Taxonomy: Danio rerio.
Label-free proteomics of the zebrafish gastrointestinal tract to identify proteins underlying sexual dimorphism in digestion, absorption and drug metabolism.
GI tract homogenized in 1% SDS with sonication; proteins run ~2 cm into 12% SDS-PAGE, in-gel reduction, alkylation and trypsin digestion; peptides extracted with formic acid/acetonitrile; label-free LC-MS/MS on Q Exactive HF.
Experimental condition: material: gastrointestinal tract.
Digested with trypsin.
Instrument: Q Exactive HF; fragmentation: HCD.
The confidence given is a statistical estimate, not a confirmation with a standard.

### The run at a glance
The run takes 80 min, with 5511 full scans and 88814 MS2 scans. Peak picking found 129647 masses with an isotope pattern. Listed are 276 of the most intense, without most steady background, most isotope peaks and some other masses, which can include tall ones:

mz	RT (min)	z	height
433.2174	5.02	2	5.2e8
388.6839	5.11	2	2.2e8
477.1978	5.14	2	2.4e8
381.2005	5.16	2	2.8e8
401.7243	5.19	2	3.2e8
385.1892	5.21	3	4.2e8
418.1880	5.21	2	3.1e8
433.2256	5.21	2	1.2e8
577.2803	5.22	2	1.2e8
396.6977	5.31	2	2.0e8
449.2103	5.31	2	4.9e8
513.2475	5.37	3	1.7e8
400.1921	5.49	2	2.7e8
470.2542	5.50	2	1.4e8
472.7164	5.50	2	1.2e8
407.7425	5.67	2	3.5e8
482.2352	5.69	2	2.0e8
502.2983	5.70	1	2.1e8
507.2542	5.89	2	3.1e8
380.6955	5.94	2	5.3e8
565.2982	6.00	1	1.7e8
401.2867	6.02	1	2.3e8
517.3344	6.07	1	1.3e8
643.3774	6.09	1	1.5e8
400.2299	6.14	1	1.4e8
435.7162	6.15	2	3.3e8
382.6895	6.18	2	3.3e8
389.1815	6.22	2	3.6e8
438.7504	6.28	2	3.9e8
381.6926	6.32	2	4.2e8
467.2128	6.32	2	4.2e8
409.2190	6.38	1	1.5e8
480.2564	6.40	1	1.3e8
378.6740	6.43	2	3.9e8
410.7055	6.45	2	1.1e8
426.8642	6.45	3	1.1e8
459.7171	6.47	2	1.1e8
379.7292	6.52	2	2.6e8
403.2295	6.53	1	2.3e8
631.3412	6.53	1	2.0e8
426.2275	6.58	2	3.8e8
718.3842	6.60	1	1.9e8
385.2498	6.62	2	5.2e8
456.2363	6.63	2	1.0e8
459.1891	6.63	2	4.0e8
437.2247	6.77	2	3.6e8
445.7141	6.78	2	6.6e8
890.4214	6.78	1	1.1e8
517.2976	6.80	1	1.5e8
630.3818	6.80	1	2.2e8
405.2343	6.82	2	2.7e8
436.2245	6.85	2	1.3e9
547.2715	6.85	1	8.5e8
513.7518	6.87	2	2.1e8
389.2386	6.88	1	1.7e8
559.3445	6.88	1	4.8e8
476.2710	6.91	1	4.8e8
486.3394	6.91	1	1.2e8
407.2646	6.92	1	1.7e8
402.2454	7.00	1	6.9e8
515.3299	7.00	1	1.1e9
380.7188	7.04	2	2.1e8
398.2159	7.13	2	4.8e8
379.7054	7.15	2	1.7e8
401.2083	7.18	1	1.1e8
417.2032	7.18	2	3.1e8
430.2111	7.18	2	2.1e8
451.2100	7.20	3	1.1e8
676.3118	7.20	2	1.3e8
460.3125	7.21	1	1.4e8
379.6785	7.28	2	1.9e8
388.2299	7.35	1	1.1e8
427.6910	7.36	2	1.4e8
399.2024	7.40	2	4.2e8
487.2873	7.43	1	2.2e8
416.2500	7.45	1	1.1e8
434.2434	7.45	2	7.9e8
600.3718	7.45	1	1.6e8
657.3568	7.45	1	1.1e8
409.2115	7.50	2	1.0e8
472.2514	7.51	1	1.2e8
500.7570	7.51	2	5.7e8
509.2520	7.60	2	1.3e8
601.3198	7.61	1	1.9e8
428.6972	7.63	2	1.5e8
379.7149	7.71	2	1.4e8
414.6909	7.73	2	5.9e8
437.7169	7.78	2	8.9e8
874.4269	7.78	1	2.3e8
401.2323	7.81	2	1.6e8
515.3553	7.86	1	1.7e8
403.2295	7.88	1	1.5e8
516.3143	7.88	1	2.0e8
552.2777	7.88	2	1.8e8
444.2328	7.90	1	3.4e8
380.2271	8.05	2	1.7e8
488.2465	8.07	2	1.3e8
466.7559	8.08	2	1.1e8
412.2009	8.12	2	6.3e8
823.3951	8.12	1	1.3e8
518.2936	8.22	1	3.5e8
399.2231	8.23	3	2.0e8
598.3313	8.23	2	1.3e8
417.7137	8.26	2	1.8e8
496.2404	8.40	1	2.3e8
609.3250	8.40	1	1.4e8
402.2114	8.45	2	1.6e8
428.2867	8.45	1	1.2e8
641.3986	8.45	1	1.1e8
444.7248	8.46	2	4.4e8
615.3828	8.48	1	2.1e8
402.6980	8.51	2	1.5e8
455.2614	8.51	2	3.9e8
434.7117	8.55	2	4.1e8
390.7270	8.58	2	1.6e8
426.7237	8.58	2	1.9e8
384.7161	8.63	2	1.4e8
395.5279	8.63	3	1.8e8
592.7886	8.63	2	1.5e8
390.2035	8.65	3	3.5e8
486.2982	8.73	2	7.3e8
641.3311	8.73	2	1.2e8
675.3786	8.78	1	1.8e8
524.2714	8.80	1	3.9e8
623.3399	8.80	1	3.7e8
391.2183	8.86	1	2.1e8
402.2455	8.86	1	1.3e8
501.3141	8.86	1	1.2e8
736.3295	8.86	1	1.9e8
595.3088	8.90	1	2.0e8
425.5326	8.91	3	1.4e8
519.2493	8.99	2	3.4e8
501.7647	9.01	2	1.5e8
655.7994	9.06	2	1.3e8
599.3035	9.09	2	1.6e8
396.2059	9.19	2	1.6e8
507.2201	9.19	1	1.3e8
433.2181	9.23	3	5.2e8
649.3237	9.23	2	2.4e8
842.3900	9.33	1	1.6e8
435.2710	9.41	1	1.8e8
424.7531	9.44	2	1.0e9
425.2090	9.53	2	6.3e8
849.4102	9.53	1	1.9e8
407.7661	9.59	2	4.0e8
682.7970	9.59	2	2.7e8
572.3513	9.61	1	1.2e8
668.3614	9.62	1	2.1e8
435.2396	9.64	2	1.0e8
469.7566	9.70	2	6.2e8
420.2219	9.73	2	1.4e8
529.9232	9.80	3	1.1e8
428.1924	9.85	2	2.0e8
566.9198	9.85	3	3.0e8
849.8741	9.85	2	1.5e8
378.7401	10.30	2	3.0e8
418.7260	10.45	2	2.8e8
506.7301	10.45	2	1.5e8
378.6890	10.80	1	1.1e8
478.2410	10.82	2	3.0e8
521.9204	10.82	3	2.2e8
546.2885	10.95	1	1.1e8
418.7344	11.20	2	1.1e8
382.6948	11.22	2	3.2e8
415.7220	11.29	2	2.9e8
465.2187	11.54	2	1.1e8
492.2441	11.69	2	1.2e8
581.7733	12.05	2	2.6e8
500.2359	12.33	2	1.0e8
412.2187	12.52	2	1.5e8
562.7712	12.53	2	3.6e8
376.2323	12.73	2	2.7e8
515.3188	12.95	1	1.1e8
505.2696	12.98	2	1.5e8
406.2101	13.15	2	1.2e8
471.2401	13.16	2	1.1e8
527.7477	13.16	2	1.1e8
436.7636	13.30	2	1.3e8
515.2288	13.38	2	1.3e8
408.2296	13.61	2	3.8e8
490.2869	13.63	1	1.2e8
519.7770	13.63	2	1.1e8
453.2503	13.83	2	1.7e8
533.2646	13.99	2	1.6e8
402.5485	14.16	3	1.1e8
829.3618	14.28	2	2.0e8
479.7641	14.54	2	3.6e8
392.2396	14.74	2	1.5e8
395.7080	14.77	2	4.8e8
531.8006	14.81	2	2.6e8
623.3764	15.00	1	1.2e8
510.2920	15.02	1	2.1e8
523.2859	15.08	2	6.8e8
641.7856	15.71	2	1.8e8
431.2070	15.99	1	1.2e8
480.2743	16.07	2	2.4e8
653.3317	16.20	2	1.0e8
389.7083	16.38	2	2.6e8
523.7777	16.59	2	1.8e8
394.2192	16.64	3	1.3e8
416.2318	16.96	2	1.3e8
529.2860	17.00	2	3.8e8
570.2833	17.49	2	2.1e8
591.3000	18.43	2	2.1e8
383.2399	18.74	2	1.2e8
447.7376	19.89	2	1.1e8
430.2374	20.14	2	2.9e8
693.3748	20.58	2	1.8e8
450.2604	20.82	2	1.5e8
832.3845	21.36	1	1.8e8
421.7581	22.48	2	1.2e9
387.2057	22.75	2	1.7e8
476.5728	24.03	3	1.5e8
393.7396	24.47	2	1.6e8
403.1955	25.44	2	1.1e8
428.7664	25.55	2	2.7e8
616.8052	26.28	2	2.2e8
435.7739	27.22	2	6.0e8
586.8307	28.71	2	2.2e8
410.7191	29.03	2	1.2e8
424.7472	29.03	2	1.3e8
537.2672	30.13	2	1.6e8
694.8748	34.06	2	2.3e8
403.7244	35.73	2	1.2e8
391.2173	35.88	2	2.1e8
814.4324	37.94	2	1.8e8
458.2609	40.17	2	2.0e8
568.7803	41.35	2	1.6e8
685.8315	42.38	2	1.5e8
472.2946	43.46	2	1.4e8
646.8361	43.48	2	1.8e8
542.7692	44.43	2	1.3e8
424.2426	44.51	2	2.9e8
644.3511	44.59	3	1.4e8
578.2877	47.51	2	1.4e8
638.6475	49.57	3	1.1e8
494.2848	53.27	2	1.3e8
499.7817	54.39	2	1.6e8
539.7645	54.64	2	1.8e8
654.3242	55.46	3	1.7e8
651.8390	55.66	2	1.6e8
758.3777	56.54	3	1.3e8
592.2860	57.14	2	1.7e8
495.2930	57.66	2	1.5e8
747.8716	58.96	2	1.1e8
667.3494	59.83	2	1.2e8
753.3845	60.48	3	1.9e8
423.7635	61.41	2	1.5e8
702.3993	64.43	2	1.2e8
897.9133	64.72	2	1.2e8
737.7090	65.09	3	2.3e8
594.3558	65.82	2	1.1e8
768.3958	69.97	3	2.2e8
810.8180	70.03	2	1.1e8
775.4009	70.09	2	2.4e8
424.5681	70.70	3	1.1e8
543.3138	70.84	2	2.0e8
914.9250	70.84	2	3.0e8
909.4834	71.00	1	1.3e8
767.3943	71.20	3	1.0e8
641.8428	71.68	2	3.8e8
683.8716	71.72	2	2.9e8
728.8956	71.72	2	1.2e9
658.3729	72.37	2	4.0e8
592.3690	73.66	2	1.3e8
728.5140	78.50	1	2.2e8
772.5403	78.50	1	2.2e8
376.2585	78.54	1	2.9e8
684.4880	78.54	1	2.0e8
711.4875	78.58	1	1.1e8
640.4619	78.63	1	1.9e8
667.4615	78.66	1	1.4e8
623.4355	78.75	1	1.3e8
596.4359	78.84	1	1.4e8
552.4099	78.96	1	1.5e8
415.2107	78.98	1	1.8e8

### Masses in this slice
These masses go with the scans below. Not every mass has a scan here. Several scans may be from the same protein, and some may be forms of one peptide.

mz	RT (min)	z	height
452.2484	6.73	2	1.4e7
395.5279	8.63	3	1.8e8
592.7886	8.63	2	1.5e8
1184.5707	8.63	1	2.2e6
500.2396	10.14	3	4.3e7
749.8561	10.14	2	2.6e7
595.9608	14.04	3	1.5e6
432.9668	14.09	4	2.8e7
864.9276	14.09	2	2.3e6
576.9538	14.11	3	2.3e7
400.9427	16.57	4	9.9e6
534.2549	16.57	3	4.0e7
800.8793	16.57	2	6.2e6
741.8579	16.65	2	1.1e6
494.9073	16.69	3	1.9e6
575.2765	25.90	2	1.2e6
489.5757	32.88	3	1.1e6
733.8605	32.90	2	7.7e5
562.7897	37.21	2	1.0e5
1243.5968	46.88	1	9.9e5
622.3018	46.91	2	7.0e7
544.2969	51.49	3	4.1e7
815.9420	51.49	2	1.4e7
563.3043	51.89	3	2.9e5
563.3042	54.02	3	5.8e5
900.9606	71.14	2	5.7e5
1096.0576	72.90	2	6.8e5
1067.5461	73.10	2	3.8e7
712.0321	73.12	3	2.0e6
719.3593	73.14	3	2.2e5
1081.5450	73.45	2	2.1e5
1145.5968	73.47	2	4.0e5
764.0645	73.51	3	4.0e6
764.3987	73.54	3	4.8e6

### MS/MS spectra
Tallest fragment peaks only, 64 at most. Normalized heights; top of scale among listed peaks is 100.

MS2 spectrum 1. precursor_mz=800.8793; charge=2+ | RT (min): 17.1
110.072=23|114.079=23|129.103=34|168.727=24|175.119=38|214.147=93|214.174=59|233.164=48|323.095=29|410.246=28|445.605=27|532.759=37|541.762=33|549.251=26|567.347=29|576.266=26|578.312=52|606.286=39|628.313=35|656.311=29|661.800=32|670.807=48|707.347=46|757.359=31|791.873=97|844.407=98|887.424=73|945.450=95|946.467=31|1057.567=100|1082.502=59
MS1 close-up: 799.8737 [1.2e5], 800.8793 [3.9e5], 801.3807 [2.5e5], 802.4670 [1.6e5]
Explained peaks:
175.119,y1
578.312,y4
707.347,y5
844.407,y6
945.450,y7
1082.502,y8
541.762,y8²⁺
606.286,y9²⁺
670.807,y10²⁺
656.311,b5
757.359,b6
576.266,b9²⁺
532.759,y8-H2O²⁺
661.800,y10-H2O²⁺
233.164,a2
628.313,a5
791.873,prec-H2O²⁺
110.072,Imm-H
Match: FLEEHTHEQQFR
Assignment confidence: 99%

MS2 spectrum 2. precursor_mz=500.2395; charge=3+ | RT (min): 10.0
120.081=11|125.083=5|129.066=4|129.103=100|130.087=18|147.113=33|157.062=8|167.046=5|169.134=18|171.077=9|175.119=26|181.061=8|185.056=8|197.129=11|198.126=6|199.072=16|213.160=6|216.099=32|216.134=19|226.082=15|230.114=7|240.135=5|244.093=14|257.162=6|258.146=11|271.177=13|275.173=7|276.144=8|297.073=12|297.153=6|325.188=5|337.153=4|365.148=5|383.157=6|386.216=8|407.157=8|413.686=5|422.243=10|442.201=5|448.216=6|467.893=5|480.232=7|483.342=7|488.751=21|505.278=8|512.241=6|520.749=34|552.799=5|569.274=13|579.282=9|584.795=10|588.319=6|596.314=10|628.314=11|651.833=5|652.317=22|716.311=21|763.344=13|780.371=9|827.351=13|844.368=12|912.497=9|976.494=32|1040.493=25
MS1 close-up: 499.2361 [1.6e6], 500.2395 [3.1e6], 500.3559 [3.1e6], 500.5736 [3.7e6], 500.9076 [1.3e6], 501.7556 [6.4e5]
Explained peaks:
147.113,y1
275.173,y2
422.243,y3
569.274,y4
716.311,y5
844.368,y6
1040.493,y8
520.749,y8²⁺
584.795,y9²⁺
628.314,y10²⁺
244.093,b2
230.114,b4²⁺
129.103,y1-H2O
130.087,y1-NH3
257.162,y2-H2O
258.146,y2-NH3
505.278,y4-CH4SO
652.317,y5-CH4SO
780.371,y6-CH4SO
827.351,y6-NH3
976.494,y8-CH4SO
488.751,y8-CH4SO²⁺
512.241,y8-NH3²⁺
552.799,y9-CH4SO²⁺
596.314,y10-CH4SO²⁺
226.082,b2-H2O
216.099,a2
325.188,int. PVQ
120.081,Imm-F
Match: NESKPVQM[+15.9949]M[+15.9949]FQK
Assignment confidence: 99%

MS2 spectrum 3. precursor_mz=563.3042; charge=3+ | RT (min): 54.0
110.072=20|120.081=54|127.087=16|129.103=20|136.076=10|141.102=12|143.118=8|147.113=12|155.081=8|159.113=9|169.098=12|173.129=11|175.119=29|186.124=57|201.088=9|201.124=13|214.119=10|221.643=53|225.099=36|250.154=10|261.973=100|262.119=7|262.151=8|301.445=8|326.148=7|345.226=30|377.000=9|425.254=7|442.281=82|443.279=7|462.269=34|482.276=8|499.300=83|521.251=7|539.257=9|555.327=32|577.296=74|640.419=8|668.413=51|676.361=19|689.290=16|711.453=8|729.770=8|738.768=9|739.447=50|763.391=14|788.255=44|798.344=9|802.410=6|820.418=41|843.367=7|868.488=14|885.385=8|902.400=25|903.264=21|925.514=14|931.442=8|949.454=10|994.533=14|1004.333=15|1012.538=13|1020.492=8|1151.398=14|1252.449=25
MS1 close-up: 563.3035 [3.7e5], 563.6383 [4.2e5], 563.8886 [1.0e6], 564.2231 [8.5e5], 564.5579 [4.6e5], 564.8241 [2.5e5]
Explained peaks:
175.119,y1
262.151,y2
462.269,y4
577.296,y5
676.361,y6
763.391,y7
820.418,y8
949.454,y9
1020.492,y10
555.327,b4
668.413,b5
739.447,b6
868.488,b7
925.514,b8
1012.538,b9
802.410,y8-H2O
931.442,y9-H2O
127.087,b2-NH3²⁺
994.533,b9-H2O
640.419,a5
711.453,a6
Match: IRD[+57.0215]LLAEGSVDSLSR
Assignment confidence: 65%
Alternatives: [+57.0215]-IRDLLAEGSVDSLSR [5%]

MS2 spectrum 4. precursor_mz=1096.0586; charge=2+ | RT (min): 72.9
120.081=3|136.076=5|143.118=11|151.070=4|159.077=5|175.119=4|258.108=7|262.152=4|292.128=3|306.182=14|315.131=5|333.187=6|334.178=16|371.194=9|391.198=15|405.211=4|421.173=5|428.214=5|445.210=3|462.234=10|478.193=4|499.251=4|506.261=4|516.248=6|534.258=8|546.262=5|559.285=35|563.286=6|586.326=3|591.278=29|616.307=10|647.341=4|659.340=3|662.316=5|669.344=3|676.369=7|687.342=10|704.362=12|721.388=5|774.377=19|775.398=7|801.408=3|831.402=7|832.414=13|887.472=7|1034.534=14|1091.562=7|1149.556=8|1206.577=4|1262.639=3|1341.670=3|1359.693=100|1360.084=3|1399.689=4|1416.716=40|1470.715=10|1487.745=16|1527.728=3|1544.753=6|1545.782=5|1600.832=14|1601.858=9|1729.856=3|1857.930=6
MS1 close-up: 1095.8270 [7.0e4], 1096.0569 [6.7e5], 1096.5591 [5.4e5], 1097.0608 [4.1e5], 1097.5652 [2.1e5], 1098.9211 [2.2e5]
Explained peaks:
175.119,y1
262.152,y2
333.187,y3
559.285,y5
687.342,y6
774.377,y7
887.472,y8
1034.534,y9
1149.556,y10
1262.639,y11
1359.693,y12
1487.745,y13
1600.832,y14
1857.930,y17
334.178,b2
391.198,b3
462.234,b4
591.278,b5
704.362,b6
832.414,b7
445.210,y4-NH3
1341.670,y12-H2O
1470.715,y13-NH3
143.118,a1
306.182,a2
563.286,a5
676.369,a6
159.077,int. AS
258.108,int. GAE
292.128,int. YGA
371.194,int. ELQ
421.173,int. YGAE
586.326,int. PLDFI
120.081,Imm-F
136.076,Imm-Y
Match: [+57.0215]-LYGAELQPLDFISQPEASR
Assignment confidence: 70%

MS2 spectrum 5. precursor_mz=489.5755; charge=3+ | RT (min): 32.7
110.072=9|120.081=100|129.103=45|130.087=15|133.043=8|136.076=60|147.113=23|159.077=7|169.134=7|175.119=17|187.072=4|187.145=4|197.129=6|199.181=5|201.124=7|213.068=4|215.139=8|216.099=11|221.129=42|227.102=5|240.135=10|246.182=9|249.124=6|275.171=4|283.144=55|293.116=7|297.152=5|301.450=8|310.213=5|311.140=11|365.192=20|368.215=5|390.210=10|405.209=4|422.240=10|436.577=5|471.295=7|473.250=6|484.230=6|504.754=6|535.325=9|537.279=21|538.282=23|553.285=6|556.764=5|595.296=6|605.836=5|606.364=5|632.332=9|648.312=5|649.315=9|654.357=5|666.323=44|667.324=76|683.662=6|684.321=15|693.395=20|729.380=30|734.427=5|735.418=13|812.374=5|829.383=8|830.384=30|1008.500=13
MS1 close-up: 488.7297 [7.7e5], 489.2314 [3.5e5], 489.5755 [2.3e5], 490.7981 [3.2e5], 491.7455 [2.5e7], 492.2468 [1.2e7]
Against scan 2, the neutral mass is about 31.99 Da lighter. Shared peaks include that scan's y1, y2 and y3. Moved by the same mass, divided by the ion's charge: scan 2's y5 to 684.321, y6 to 812.374, y8 to 1008.500, y8²⁺ to 504.754.
Explained peaks:
147.113,y1
275.171,y2
422.240,y3
553.285,y4
684.321,y5
812.374,y6
1008.500,y8
504.754,y8²⁺
129.103,y1-H2O
130.087,y1-NH3
405.209,y3-NH3
216.099,a2
120.081,Imm-F
Match: NESKPVQMMFQK
Assignment confidence: 99%
Likely interfering peptide: FYEFSQR, 2+, precursor 488.73. Ions: y1 175.119, b2 311.140, y3 390.210, y4 537.279, y5 666.323, y6 829.383

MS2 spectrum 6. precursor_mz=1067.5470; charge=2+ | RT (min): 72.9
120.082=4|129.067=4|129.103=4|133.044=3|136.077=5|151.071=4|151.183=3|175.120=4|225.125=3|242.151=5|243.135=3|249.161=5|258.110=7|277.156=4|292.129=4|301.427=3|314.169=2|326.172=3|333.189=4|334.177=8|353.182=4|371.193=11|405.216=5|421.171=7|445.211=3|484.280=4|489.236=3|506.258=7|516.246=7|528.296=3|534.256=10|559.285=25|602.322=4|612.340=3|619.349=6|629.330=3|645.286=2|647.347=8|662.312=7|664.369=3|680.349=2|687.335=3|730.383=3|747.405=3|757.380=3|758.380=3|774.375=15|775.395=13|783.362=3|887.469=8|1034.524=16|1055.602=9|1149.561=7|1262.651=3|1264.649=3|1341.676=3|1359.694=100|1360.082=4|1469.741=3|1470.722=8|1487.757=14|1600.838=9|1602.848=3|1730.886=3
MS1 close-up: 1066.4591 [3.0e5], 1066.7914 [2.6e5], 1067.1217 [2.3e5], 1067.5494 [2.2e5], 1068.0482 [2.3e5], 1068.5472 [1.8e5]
Explained peaks:
175.120,y1
333.189,y3
559.285,y5
687.335,y6
774.375,y7
887.469,y8
1034.524,y9
1149.561,y10
1262.651,y11
1359.694,y12
680.349,y12²⁺
1487.757,y13
1600.838,y14
277.156,b2
334.177,b3
405.216,b4
534.256,b5
647.347,b6
775.395,b7
445.211,y4-NH3
1341.676,y12-H2O
1469.741,y13-H2O
1470.722,y13-NH3
516.246,b5-H2O
629.330,b6-H2O
757.380,b7-H2O
758.380,b7-NH3
249.161,a2
619.349,a6
747.405,a7
129.067,int. GA
225.125,int. EL-H2O
242.151,int. LQ
243.135,int. EL
258.110,int. GAE
292.129,int. YGA
314.169,int. AEL
326.172,int. PLD
353.182,int. ELQ-H2O
371.193,int. ELQ
421.171,int. YGAE
120.082,Imm-F
136.077,Imm-Y
Match: LYGAELQPLDFISQPEASR
Assignment confidence: 99%

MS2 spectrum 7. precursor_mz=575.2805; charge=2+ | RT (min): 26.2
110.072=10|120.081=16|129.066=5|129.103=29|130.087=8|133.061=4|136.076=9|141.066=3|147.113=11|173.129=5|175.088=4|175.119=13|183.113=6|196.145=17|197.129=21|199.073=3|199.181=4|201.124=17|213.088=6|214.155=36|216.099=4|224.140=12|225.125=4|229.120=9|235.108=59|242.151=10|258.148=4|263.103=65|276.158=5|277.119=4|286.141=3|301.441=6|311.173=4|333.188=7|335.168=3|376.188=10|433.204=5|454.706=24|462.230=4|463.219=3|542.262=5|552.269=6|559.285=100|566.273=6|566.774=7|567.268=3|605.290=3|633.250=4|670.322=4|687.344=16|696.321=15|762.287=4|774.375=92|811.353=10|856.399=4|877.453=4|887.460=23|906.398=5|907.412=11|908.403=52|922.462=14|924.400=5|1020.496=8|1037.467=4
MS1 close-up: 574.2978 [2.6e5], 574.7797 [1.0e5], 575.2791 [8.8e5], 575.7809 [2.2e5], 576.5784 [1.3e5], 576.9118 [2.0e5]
Compared with scan 6, the neutral mass is about 984.53 Da lighter. Recurring here: scan 6's y1, y3, y5, y6, y7 and y8.
Explained peaks:
175.119,y1
333.188,y3
462.230,y4
559.285,y5
687.344,y6
774.375,y7
887.460,y8
263.103,b2
376.188,b3
463.219,b4
542.262,y5-NH3
335.168,y6-H2O²⁺
670.322,b6-H2O
235.108,a2
566.273,prec-H2O²⁺
566.774,prec-NH3²⁺
173.129,int. IS-CO
183.113,int. IS-H2O
201.124,int. IS
216.099,int. SQ
120.081,Imm-F
Match: DFISQPEASR
Assignment confidence: 99%

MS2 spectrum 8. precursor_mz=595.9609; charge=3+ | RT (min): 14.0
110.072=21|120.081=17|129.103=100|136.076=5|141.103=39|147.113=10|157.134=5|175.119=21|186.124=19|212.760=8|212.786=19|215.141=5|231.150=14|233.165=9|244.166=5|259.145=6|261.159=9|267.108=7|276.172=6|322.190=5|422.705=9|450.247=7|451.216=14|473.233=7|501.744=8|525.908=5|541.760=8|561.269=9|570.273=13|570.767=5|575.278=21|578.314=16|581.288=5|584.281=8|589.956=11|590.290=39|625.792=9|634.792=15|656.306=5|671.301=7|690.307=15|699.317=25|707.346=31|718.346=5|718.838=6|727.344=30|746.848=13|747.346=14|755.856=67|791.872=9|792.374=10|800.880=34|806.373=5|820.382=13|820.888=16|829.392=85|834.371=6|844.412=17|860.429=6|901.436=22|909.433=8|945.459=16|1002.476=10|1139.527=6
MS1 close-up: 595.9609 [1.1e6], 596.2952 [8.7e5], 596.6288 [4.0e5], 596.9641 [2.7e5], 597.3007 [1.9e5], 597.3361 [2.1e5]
Explained peaks:
175.119,y1
322.190,y2
450.247,y3
578.314,y4
707.346,y5
844.412,y6
422.705,y6²⁺
945.459,y7
473.233,y7²⁺
1139.527,y8
570.273,y8²⁺
634.792,y9²⁺
699.317,y10²⁺
755.856,y11²⁺
829.392,y12²⁺
276.172,b2
806.373,b12²⁺
561.269,y4-NH3
625.792,y9-H2O²⁺
746.848,y11-H2O²⁺
747.346,y11-NH3²⁺
820.382,y12-H2O²⁺
820.888,y12-NH3²⁺
259.145,b2-NH3
186.124,b3-H2O²⁺
589.956,prec-H2O³⁺
590.290,prec-NH3³⁺
233.165,int. FL-CO
261.159,int. FL
267.108,int. HE
110.072,Imm-H
120.081,Imm-F
Match: KFLEEH[+57.0215]THEQQFR
Assignment confidence: 40%
Alternatives: KFLEEHTH[+57.0215]EQQFR [30%]

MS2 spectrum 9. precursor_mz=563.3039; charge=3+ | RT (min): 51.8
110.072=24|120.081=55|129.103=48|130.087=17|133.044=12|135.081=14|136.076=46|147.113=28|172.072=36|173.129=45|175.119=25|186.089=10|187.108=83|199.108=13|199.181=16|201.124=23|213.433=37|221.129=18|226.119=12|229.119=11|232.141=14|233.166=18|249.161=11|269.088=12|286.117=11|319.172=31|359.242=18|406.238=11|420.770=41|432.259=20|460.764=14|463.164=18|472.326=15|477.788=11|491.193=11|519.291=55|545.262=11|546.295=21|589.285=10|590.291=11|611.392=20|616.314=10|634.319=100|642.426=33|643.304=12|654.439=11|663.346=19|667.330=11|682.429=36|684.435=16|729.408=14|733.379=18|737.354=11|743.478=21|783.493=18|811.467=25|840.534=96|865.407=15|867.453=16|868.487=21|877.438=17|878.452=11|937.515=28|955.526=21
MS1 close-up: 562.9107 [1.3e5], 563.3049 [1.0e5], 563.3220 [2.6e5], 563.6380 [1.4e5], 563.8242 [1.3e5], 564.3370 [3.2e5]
Explained peaks: no ion series assigned
Match: unknown

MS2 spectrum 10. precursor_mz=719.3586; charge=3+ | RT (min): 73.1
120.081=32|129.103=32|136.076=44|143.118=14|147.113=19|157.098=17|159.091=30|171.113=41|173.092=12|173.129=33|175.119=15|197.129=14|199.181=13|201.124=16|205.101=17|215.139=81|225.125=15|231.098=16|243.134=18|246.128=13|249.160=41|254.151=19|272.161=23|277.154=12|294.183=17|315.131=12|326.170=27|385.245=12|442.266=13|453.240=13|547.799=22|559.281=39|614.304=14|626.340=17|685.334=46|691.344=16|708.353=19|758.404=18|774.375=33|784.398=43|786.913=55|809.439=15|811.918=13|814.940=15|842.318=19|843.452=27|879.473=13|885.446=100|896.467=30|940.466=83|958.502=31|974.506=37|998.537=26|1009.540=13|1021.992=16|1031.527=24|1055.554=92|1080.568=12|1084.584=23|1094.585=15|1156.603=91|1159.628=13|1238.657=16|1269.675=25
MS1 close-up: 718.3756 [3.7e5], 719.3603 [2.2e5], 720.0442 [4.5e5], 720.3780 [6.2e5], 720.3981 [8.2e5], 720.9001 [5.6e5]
Explained peaks:
175.119,y1
559.281,y5
774.375,y7
691.344,y12²⁺
811.918,y14²⁺
940.466,y17²⁺
1021.992,y18²⁺
277.154,b2
249.160,a2
120.081,Imm-F
136.076,Imm-Y
Match: LYGAELQPLDFISQPEASR and a sodium ion in place of a proton (+21.982 Da), position not fixed by the fragments
Assignment confidence: 40%

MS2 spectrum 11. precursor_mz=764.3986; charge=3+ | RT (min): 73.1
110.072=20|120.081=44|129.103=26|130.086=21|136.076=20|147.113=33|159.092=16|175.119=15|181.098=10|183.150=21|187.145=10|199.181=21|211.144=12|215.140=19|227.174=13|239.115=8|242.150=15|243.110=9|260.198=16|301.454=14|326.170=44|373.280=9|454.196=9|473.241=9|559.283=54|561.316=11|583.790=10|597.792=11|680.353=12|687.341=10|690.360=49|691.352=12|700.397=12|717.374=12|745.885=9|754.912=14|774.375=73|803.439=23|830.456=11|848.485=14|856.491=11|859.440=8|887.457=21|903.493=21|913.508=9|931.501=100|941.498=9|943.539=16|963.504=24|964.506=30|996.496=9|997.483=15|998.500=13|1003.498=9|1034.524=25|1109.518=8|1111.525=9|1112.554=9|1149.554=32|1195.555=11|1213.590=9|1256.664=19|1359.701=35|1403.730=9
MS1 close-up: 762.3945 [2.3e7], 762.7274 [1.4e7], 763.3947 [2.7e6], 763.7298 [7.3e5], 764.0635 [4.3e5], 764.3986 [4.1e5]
Explained peaks:
175.119,y1
559.283,y5
687.341,y6
774.375,y7
887.457,y8
1034.524,y9
1149.554,y10
1359.701,y12
680.353,y12²⁺
561.316,b5
690.360,b6
803.439,b7
931.501,b8
1256.664,b11
1403.730,b12
183.150,int. PL-CO
211.144,int. PL
242.150,int. LQ
326.170,int. PLD
473.241,int. PLDF
120.081,Imm-F
136.076,Imm-Y
Match: RLYGAELQPLDFISQPEASR at M+1
Assignment confidence: 99%

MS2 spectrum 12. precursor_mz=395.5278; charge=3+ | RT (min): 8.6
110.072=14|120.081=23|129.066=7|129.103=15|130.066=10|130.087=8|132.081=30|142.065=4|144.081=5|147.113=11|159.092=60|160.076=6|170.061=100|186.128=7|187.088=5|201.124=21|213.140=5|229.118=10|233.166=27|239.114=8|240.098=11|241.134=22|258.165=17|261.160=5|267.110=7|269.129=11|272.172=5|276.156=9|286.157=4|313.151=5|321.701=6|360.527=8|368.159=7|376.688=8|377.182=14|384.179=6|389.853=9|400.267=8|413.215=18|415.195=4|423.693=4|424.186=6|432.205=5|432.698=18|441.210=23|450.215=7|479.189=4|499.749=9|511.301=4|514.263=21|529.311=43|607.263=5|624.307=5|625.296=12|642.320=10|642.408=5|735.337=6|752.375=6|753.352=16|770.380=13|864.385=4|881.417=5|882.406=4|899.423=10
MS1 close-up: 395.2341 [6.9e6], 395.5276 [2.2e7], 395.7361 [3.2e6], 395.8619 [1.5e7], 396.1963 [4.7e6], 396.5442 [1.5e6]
Explained peaks:
147.113,y1
276.156,y2
413.215,y3
514.263,y4
642.320,y5
770.380,y6
899.423,y7
450.215,y7²⁺
499.749,y8²⁺
286.157,b2
415.195,b3
129.103,y1-H2O
130.087,y1-NH3
624.307,y5-H2O
625.296,y5-NH3
313.151,y5-NH3²⁺
752.375,y6-H2O
753.352,y6-NH3
376.688,y6-H2O²⁺
377.182,y6-NH3²⁺
881.417,y7-H2O
441.210,y7-H2O²⁺
389.853,prec-NH3³⁺
201.124,int. VE-CO
229.118,int. VE
239.114,int. TH
267.110,int. HE
368.159,int. THE
110.072,Imm-H
159.092,Imm-W
Match: WVEQQTHEK
Assignment confidence: 99%

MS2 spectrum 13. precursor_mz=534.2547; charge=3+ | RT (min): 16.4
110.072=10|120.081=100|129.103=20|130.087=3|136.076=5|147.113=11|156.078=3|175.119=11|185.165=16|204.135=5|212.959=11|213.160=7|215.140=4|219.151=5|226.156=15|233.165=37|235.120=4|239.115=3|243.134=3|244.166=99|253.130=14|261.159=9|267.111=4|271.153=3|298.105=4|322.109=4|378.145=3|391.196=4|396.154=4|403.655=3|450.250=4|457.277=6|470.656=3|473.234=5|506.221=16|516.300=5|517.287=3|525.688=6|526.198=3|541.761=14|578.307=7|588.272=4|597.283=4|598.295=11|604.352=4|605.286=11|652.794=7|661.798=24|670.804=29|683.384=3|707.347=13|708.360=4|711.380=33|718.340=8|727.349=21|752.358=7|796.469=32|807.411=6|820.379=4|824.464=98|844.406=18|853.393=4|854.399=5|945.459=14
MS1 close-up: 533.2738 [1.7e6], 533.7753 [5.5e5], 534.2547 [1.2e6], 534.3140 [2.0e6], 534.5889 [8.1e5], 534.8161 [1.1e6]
Same neutral mass as scan 1, in a different charge state. Recurring here: that scan's y1, y4, y5, y6, y7, y8²⁺ and y10²⁺.
Explained peaks:
175.119,y1
450.250,y3
578.307,y4
707.347,y5
844.406,y6
945.459,y7
473.234,y7²⁺
541.761,y8²⁺
670.804,y10²⁺
727.349,y11²⁺
261.159,b2
597.283,y9-H2O²⁺
661.798,y10-H2O²⁺
718.340,y11-H2O²⁺
233.165,a2
396.154,int. EEH
110.072,Imm-H
120.081,Imm-F
Match: FLEEHTHEQQFR
Assignment confidence: 99%

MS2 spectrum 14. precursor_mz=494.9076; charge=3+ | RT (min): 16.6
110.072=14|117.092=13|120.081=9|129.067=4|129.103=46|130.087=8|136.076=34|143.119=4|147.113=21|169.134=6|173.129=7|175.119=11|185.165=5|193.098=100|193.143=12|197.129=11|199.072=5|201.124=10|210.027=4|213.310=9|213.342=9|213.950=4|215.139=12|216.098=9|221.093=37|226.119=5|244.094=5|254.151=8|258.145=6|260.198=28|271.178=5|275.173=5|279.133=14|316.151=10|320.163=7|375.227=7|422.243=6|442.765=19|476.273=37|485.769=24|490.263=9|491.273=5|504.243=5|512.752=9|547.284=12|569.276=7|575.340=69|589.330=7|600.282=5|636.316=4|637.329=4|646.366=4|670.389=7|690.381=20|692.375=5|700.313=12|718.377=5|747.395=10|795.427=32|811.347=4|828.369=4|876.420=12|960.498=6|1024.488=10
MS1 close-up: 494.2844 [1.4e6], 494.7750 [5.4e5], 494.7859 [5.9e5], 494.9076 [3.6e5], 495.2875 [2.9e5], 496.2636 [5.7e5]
Relative to scan 2, this peptide measures about 16.00 Da lighter. The peaks in common include that scan's b2, y1, y2, y3 and y4. Moved by the same mass, divided by the ion's charge: scan 2's y5 to 700.313, y6 to 828.369, y8 to 1024.488, y8²⁺ to 512.752.
Explained peaks:
147.113,y1
275.173,y2
422.243,y3
569.276,y4
700.313,y5
828.369,y6
1024.488,y8
512.752,y8²⁺
244.094,b2
129.103,y1-H2O
130.087,y1-NH3
258.145,y2-NH3
636.316,y5-CH4SO
811.347,y6-NH3
960.498,y8-CH4SO
504.243,y8-NH3²⁺
637.329,b6-H2O
216.098,a2
120.081,Imm-F
Match: NESKPVQMM[+15.9949]FQK
Assignment confidence: 85%

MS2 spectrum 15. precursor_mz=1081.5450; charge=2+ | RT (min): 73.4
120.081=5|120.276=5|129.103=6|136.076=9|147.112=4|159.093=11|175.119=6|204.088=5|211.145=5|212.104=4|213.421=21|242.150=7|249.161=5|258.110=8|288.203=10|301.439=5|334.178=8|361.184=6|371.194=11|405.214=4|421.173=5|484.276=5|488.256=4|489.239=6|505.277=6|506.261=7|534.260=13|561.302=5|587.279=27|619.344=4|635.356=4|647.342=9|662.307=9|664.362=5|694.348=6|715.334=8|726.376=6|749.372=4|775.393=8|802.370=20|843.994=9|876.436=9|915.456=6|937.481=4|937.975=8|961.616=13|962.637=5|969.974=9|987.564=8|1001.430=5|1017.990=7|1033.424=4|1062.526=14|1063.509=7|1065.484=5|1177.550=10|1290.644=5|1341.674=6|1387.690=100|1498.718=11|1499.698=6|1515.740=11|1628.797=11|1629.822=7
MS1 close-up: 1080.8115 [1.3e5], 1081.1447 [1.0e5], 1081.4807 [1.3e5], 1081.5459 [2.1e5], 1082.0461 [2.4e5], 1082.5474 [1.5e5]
Relative to scan 6, the neutral mass is about 28.00 Da heavier. Recurring here: that scan's b3, b4, b5, b6, b7 and y1. Shifted by that mass: that scan's y3 to 361.184, y5 to 587.279, y6 to 715.334, y7 to 802.370, y8 to 915.456.
Explained peaks:
175.119,y1
361.184,y3
587.279,y5
715.334,y6
802.370,y7
915.456,y8
1062.526,y9
1177.550,y10
1290.644,y11
1387.690,y12
694.348,y12²⁺
1515.740,y13
334.178,b3
405.214,b4
534.260,b5
647.342,b6
775.393,b7
1498.718,y13-NH3
749.372,y13-H2O²⁺
249.161,a2
506.261,a5
619.344,a6
211.145,int. PL
242.150,int. LQ
258.110,int. GAE
371.194,int. ELQ
421.173,int. YGAE
120.081,Imm-F
136.076,Imm-Y
Match: LYGAELQPLDFISQPEAS[+27.9949]R
Assignment confidence: 85%

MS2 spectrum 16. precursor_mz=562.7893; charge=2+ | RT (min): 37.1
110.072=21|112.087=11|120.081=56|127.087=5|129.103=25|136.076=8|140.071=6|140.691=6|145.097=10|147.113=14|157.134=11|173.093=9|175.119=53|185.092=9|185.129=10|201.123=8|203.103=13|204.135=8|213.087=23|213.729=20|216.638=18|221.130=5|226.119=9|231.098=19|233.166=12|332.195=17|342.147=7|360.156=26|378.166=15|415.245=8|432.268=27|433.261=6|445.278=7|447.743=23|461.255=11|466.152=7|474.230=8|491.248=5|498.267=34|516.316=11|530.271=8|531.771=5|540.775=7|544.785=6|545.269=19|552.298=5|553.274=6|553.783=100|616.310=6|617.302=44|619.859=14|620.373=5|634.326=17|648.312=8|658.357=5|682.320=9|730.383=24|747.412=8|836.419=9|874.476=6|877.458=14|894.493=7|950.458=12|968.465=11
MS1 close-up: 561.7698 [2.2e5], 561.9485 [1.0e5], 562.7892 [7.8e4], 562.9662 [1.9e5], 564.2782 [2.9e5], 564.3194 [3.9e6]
Explained peaks:
175.119,y1
432.268,y3
634.326,y5
747.412,y6
447.743,y7²⁺
498.267,y8²⁺
231.098,b2
378.166,b3
491.248,b4
950.458,b8
415.245,y3-NH3
530.271,y4-NH3
617.302,y5-NH3
730.383,y6-NH3
877.458,y7-NH3
213.087,b2-H2O
360.156,b3-H2O
203.103,a2
553.783,prec-H2O²⁺
201.123,int. LS
112.087,Imm-R-NH3
120.081,Imm-F
Match: ETFLSDTRR
Assignment confidence: 99%

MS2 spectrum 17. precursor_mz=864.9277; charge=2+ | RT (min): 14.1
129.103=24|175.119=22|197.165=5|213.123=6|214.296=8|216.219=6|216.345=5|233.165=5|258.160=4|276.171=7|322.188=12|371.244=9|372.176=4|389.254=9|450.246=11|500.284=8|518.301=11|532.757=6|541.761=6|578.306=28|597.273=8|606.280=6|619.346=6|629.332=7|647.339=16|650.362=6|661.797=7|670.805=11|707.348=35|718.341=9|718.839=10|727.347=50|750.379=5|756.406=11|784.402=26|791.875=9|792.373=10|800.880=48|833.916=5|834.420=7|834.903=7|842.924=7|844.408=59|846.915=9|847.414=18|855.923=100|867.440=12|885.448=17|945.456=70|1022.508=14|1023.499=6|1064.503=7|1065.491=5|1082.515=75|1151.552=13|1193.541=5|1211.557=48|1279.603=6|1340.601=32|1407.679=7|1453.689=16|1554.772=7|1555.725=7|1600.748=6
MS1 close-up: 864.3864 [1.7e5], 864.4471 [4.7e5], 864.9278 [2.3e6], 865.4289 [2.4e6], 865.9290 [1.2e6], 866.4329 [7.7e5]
Compared with scan 1, this peptide measures about 128.10 Da heavier. Shared peaks include that scan's y4, y5, y6, y7, y8, y8²⁺, y9²⁺ and y10²⁺. Shifted by that mass: scan 1's b5 to 784.402 (b6 here), b6 to 885.448 (b7 here).
Explained peaks:
175.119,y1
322.188,y2
450.246,y3
578.306,y4
707.348,y5
844.408,y6
945.456,y7
1082.515,y8
541.761,y8²⁺
1211.557,y9
606.280,y9²⁺
1340.601,y10
670.805,y10²⁺
1453.689,y11
727.347,y11²⁺
1600.748,y12
800.880,y12²⁺
276.171,b2
389.254,b3
518.301,b4
647.339,b5
784.402,b6
885.448,b7
1022.508,b8
1151.552,b9
1279.603,b10
1407.679,b11
1064.503,y8-H2O
1065.491,y8-NH3
532.757,y8-H2O²⁺
1193.541,y9-H2O
597.273,y9-H2O²⁺
661.797,y10-H2O²⁺
718.341,y11-H2O²⁺
718.839,y11-NH3²⁺
791.875,y12-H2O²⁺
792.373,y12-NH3²⁺
258.160,b2-H2O
371.244,b3-H2O
500.284,b4-H2O
629.332,b5-H2O
867.440,b7-H2O
619.346,a5
756.406,a6
855.923,prec-H2O²⁺
372.176,int. LEE
Match: KFLEEHTHEQQFR
Assignment confidence: 99%

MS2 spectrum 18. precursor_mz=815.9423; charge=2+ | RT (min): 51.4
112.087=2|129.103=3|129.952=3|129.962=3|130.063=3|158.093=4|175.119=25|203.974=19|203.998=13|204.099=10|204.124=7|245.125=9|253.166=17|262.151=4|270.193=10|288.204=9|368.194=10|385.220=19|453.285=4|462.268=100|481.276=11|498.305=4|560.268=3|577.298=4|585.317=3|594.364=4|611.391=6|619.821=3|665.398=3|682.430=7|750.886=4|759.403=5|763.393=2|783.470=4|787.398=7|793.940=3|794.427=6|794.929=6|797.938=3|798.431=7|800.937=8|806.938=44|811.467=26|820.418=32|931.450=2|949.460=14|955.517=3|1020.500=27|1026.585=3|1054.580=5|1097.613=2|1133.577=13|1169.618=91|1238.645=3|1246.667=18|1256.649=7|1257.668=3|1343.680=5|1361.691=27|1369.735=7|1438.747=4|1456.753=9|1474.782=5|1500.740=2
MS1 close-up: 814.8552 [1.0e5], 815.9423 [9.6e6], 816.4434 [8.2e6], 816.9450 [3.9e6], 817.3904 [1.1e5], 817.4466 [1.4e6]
Explained peaks:
175.119,y1
262.151,y2
462.268,y4
577.298,y5
763.393,y7
820.418,y8
949.460,y9
1020.500,y10
1133.577,y11
1246.667,y12
1361.691,y13
759.403,y14²⁺
270.193,b2
385.220,b3
498.305,b4
611.391,b5
682.430,b6
811.467,b7
955.517,b9
1054.580,b10
1169.618,b11
585.317,b11²⁺
1256.649,b12
1369.735,b13
1456.753,b14
158.093,y1-NH3
245.125,y2-NH3
560.268,y5-NH3
931.450,y9-H2O
1343.680,y13-H2O
750.886,y14-NH3²⁺
253.166,b2-NH3
368.194,b3-NH3
481.276,b4-NH3
594.364,b5-NH3
665.398,b6-NH3
1238.645,b12-H2O
619.821,b12-H2O²⁺
1438.747,b14-H2O
783.470,a7
806.938,prec-H2O²⁺
112.087,Imm-R-NH3
Match: IRDLLAEGSVDSLSR
Assignment confidence: 99%

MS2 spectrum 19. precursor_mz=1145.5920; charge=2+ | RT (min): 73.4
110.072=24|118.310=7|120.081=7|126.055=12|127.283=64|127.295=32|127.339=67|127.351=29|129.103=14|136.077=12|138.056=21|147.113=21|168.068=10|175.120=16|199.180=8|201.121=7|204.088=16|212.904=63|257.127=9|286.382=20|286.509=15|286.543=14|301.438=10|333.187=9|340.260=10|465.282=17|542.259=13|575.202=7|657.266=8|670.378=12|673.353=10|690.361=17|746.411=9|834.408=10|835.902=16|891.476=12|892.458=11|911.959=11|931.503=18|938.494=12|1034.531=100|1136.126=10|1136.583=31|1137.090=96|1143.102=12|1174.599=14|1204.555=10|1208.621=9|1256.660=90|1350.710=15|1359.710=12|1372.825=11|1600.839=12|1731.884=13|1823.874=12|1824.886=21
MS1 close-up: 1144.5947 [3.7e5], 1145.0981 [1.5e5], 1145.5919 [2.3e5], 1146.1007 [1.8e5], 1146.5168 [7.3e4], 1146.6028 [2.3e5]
Against scan 6, the neutral mass is about 156.09 Da heavier. The peaks in common include scan 6's y1, y3, y9, y12 and y14. Moved by the same mass: scan 6's b5 to 690.361 (b6 here), b7 to 931.503 (b8 here).
Explained peaks:
175.120,y1
333.187,y3
1034.531,y9
1359.710,y12
1600.839,y14
690.361,b6
931.503,b8
1256.660,b11
1731.884,b15
542.259,y5-NH3
892.458,y16-NH3²⁺
1136.583,prec-H2O²⁺
1137.090,prec-NH3²⁺
673.353,int. PLDFIS
120.081,Imm-F
136.077,Imm-Y
Match: RLYGAELQPLDFISQPEASR
Assignment confidence: 90%

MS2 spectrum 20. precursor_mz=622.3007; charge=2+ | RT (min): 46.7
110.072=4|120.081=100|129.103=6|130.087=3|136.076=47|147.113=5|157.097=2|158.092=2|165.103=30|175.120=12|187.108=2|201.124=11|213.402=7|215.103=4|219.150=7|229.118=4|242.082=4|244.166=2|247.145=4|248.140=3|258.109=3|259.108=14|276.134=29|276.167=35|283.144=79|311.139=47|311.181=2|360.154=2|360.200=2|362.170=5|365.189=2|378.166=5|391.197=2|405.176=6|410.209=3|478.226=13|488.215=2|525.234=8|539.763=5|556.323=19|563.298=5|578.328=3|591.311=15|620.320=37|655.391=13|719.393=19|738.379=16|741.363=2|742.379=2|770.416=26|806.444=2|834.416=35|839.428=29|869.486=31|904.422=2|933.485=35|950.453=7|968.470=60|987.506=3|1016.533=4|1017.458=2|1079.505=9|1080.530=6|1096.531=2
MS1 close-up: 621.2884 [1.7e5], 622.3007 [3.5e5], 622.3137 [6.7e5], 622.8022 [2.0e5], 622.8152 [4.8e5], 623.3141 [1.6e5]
Explained peaks:
175.120,y1
276.167,y2
391.197,y3
478.226,y4
591.311,y5
738.379,y6
839.428,y7
968.470,y8
1096.531,y9
276.134,b2
405.176,b3
158.092,y1-NH3
950.453,y8-H2O
1079.505,y9-NH3
539.763,y9-H2O²⁺
259.108,b2-NH3
488.215,b4-H2O
248.140,a2
360.154,int. ETF-H2O
378.166,int. ETF
120.081,Imm-F
Match: FQETFLSDTR
Assignment confidence: 99%

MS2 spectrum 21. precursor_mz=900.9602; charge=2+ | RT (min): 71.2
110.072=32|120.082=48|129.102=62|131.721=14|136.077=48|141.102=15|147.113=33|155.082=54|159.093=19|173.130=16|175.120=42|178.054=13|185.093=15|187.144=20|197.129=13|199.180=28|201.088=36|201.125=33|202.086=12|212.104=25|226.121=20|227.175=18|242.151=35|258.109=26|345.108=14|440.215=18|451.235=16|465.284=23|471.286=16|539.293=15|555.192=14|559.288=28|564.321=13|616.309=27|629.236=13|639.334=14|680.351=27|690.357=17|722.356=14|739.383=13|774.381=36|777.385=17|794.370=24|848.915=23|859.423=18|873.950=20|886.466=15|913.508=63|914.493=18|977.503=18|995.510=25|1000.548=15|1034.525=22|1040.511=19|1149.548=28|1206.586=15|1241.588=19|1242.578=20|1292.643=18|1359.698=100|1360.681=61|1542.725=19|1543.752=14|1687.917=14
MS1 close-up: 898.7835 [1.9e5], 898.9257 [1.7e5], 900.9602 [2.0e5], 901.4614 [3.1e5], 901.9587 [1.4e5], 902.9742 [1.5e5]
Compared with scan 6, the neutral mass is about 333.17 Da lighter. Shared peaks include scan 6's y1, y5, y7, y9, y10, y12 and y12²⁺. Shifted by that mass: scan 6's b5 to 201.088 (b2 here).
Explained peaks:
175.120,y1
559.288,y5
774.381,y7
1034.525,y9
1149.548,y10
1359.698,y12
680.351,y12²⁺
201.088,b2
539.293,b5
120.082,Imm-F
Match: AELQPLDFISQPEASR
Assignment confidence: 99%

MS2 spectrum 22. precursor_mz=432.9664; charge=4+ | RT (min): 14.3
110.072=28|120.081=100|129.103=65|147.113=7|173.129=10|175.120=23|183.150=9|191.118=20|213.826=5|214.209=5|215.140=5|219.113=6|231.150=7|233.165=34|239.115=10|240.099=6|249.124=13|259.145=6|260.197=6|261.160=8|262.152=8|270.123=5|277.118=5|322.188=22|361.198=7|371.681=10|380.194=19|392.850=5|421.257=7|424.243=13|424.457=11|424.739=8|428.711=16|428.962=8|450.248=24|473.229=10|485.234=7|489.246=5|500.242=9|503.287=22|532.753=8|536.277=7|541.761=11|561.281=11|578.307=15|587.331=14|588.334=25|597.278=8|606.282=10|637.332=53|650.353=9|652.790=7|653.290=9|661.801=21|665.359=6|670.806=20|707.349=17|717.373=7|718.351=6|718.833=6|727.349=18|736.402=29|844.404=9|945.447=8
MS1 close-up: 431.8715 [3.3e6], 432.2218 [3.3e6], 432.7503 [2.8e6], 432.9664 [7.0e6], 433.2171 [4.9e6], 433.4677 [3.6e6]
The same neutral mass as scan 17, in a different charge state and at about the same time. Shared peaks include that scan's y3, y4, y5, y6, y8²⁺, y9²⁺, y10²⁺ and y11²⁺.
Explained peaks:
175.120,y1
322.188,y2
450.248,y3
578.307,y4
707.349,y5
844.404,y6
473.229,y7²⁺
541.761,y8²⁺
606.282,y9²⁺
670.806,y10²⁺
727.349,y11²⁺
485.234,y11³⁺
561.281,y4-NH3
532.753,y8-H2O²⁺
597.278,y9-H2O²⁺
661.801,y10-H2O²⁺
718.833,y11-NH3²⁺
259.145,b2-NH3
428.711,prec-NH3⁴⁺
233.165,int. FL-CO
239.115,int. HT
261.160,int. FL
110.072,Imm-H
120.081,Imm-F
428.962,prec-NH3⁴⁺+i
Match: KFLEEHTHEQQFR
Assignment confidence: 99%

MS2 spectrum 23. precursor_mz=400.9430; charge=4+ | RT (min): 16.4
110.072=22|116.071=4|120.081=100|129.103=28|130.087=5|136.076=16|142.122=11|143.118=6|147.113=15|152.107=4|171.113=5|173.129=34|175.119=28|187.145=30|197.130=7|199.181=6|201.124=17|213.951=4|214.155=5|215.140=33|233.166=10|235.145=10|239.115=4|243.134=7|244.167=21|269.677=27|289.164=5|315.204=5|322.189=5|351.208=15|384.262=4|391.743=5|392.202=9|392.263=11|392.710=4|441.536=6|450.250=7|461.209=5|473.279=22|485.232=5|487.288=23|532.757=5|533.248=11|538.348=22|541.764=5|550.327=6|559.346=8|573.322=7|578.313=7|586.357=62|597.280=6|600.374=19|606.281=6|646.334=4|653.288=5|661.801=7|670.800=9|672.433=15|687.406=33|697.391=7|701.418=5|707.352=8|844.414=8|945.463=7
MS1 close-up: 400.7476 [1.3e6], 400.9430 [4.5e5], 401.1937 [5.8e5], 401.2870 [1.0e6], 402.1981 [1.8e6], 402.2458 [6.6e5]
Same neutral mass as scan 13, at another charge and at about the same time. Recurring here: that scan's y1, y3, y4, y5, y6, y7, y8²⁺ and y10²⁺.
Explained peaks:
175.119,y1
322.189,y2
450.250,y3
578.313,y4
707.352,y5
844.414,y6
945.463,y7
541.764,y8²⁺
606.281,y9²⁺
670.800,y10²⁺
485.232,y11³⁺
532.757,y8-H2O²⁺
533.248,y8-NH3²⁺
597.280,y9-H2O²⁺
661.801,y10-H2O²⁺
233.166,a2
110.072,Imm-H
120.081,Imm-F
Match: FLEEHTHEQQFR
Assignment confidence: 99%

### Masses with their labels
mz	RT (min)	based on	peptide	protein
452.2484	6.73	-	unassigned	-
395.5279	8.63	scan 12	WVEQQTHEK	serpinb1l3
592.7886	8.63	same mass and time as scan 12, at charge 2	WVEQQTHEK	serpinb1l3
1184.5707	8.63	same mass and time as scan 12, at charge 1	WVEQQTHEK	serpinb1l3
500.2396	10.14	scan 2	NESKPVQM[+15.9949]M[+15.9949]FQK	serpinb1l3
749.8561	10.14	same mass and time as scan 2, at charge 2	NESKPVQM[+15.9949]M[+15.9949]FQK	serpinb1l3
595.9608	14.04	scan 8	KFLEEH[+57.0215]THEQQFR (only a guess)	serpinb1l3, if the peptide is right
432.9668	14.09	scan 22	KFLEEHTHEQQFR	serpinb1l3
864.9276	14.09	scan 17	KFLEEHTHEQQFR	serpinb1l3
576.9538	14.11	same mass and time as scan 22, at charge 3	KFLEEHTHEQQFR	serpinb1l3
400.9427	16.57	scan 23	FLEEHTHEQQFR	serpinb1l3
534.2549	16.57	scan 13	FLEEHTHEQQFR	serpinb1l3
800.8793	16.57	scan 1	FLEEHTHEQQFR	serpinb1l3
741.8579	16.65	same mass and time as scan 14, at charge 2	NESKPVQMM[+15.9949]FQK	serpinb1l3
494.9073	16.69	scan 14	NESKPVQMM[+15.9949]FQK	serpinb1l3
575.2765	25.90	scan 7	DFISQPEASR	serpinb1l3
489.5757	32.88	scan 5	NESKPVQMMFQK	serpinb1l3
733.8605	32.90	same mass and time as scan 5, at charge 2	NESKPVQMMFQK	serpinb1l3
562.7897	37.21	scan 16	ETFLSDTRR	serpinb1l3
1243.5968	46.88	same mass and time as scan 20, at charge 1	FQETFLSDTR	serpinb1l3
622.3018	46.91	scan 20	FQETFLSDTR	serpinb1l3
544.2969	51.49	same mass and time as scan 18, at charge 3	IRDLLAEGSVDSLSR	serpinb1l3
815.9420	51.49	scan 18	IRDLLAEGSVDSLSR	serpinb1l3
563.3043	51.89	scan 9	unassigned	-
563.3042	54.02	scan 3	IRD[+57.0215]LLAEGSVDSLSR (uncertain)	serpinb1l3, if the peptide is right
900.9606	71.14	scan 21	AELQPLDFISQPEASR	serpinb1l3
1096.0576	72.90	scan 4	[+57.0215]-LYGAELQPLDFISQPEASR (uncertain)	serpinb1l3, if the peptide is right
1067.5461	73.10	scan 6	LYGAELQPLDFISQPEASR	serpinb1l3
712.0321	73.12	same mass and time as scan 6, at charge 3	LYGAELQPLDFISQPEASR	serpinb1l3
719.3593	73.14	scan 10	LYGAELQPLDFISQPEASR, carrying a sodium ion in place of a proton (+21.982 Da) at an undetermined site (only a guess)	serpinb1l3, if the peptide is right
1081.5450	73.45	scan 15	LYGAELQPLDFISQPEAS[+27.9949]R	serpinb1l3
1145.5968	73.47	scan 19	RLYGAELQPLDFISQPEASR	serpinb1l3
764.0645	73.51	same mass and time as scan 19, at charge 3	RLYGAELQPLDFISQPEASR	serpinb1l3
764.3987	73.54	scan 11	RLYGAELQPLDFISQPEASR at M+1	serpinb1l3

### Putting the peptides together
- Scans 1, 2, 5, 6, 7, 11, 12, 13, 14, 15, 16, 17, 18, 19, 20, 21, 22 and 23: 11 peptides of Serpin B6 (serpinb1l3, Q7T309). These scans cover residues 101-130, 136-159, 175-187 and 191-202 of its 380 residues. Scans 3, 4, 8 and 10 may belong here too.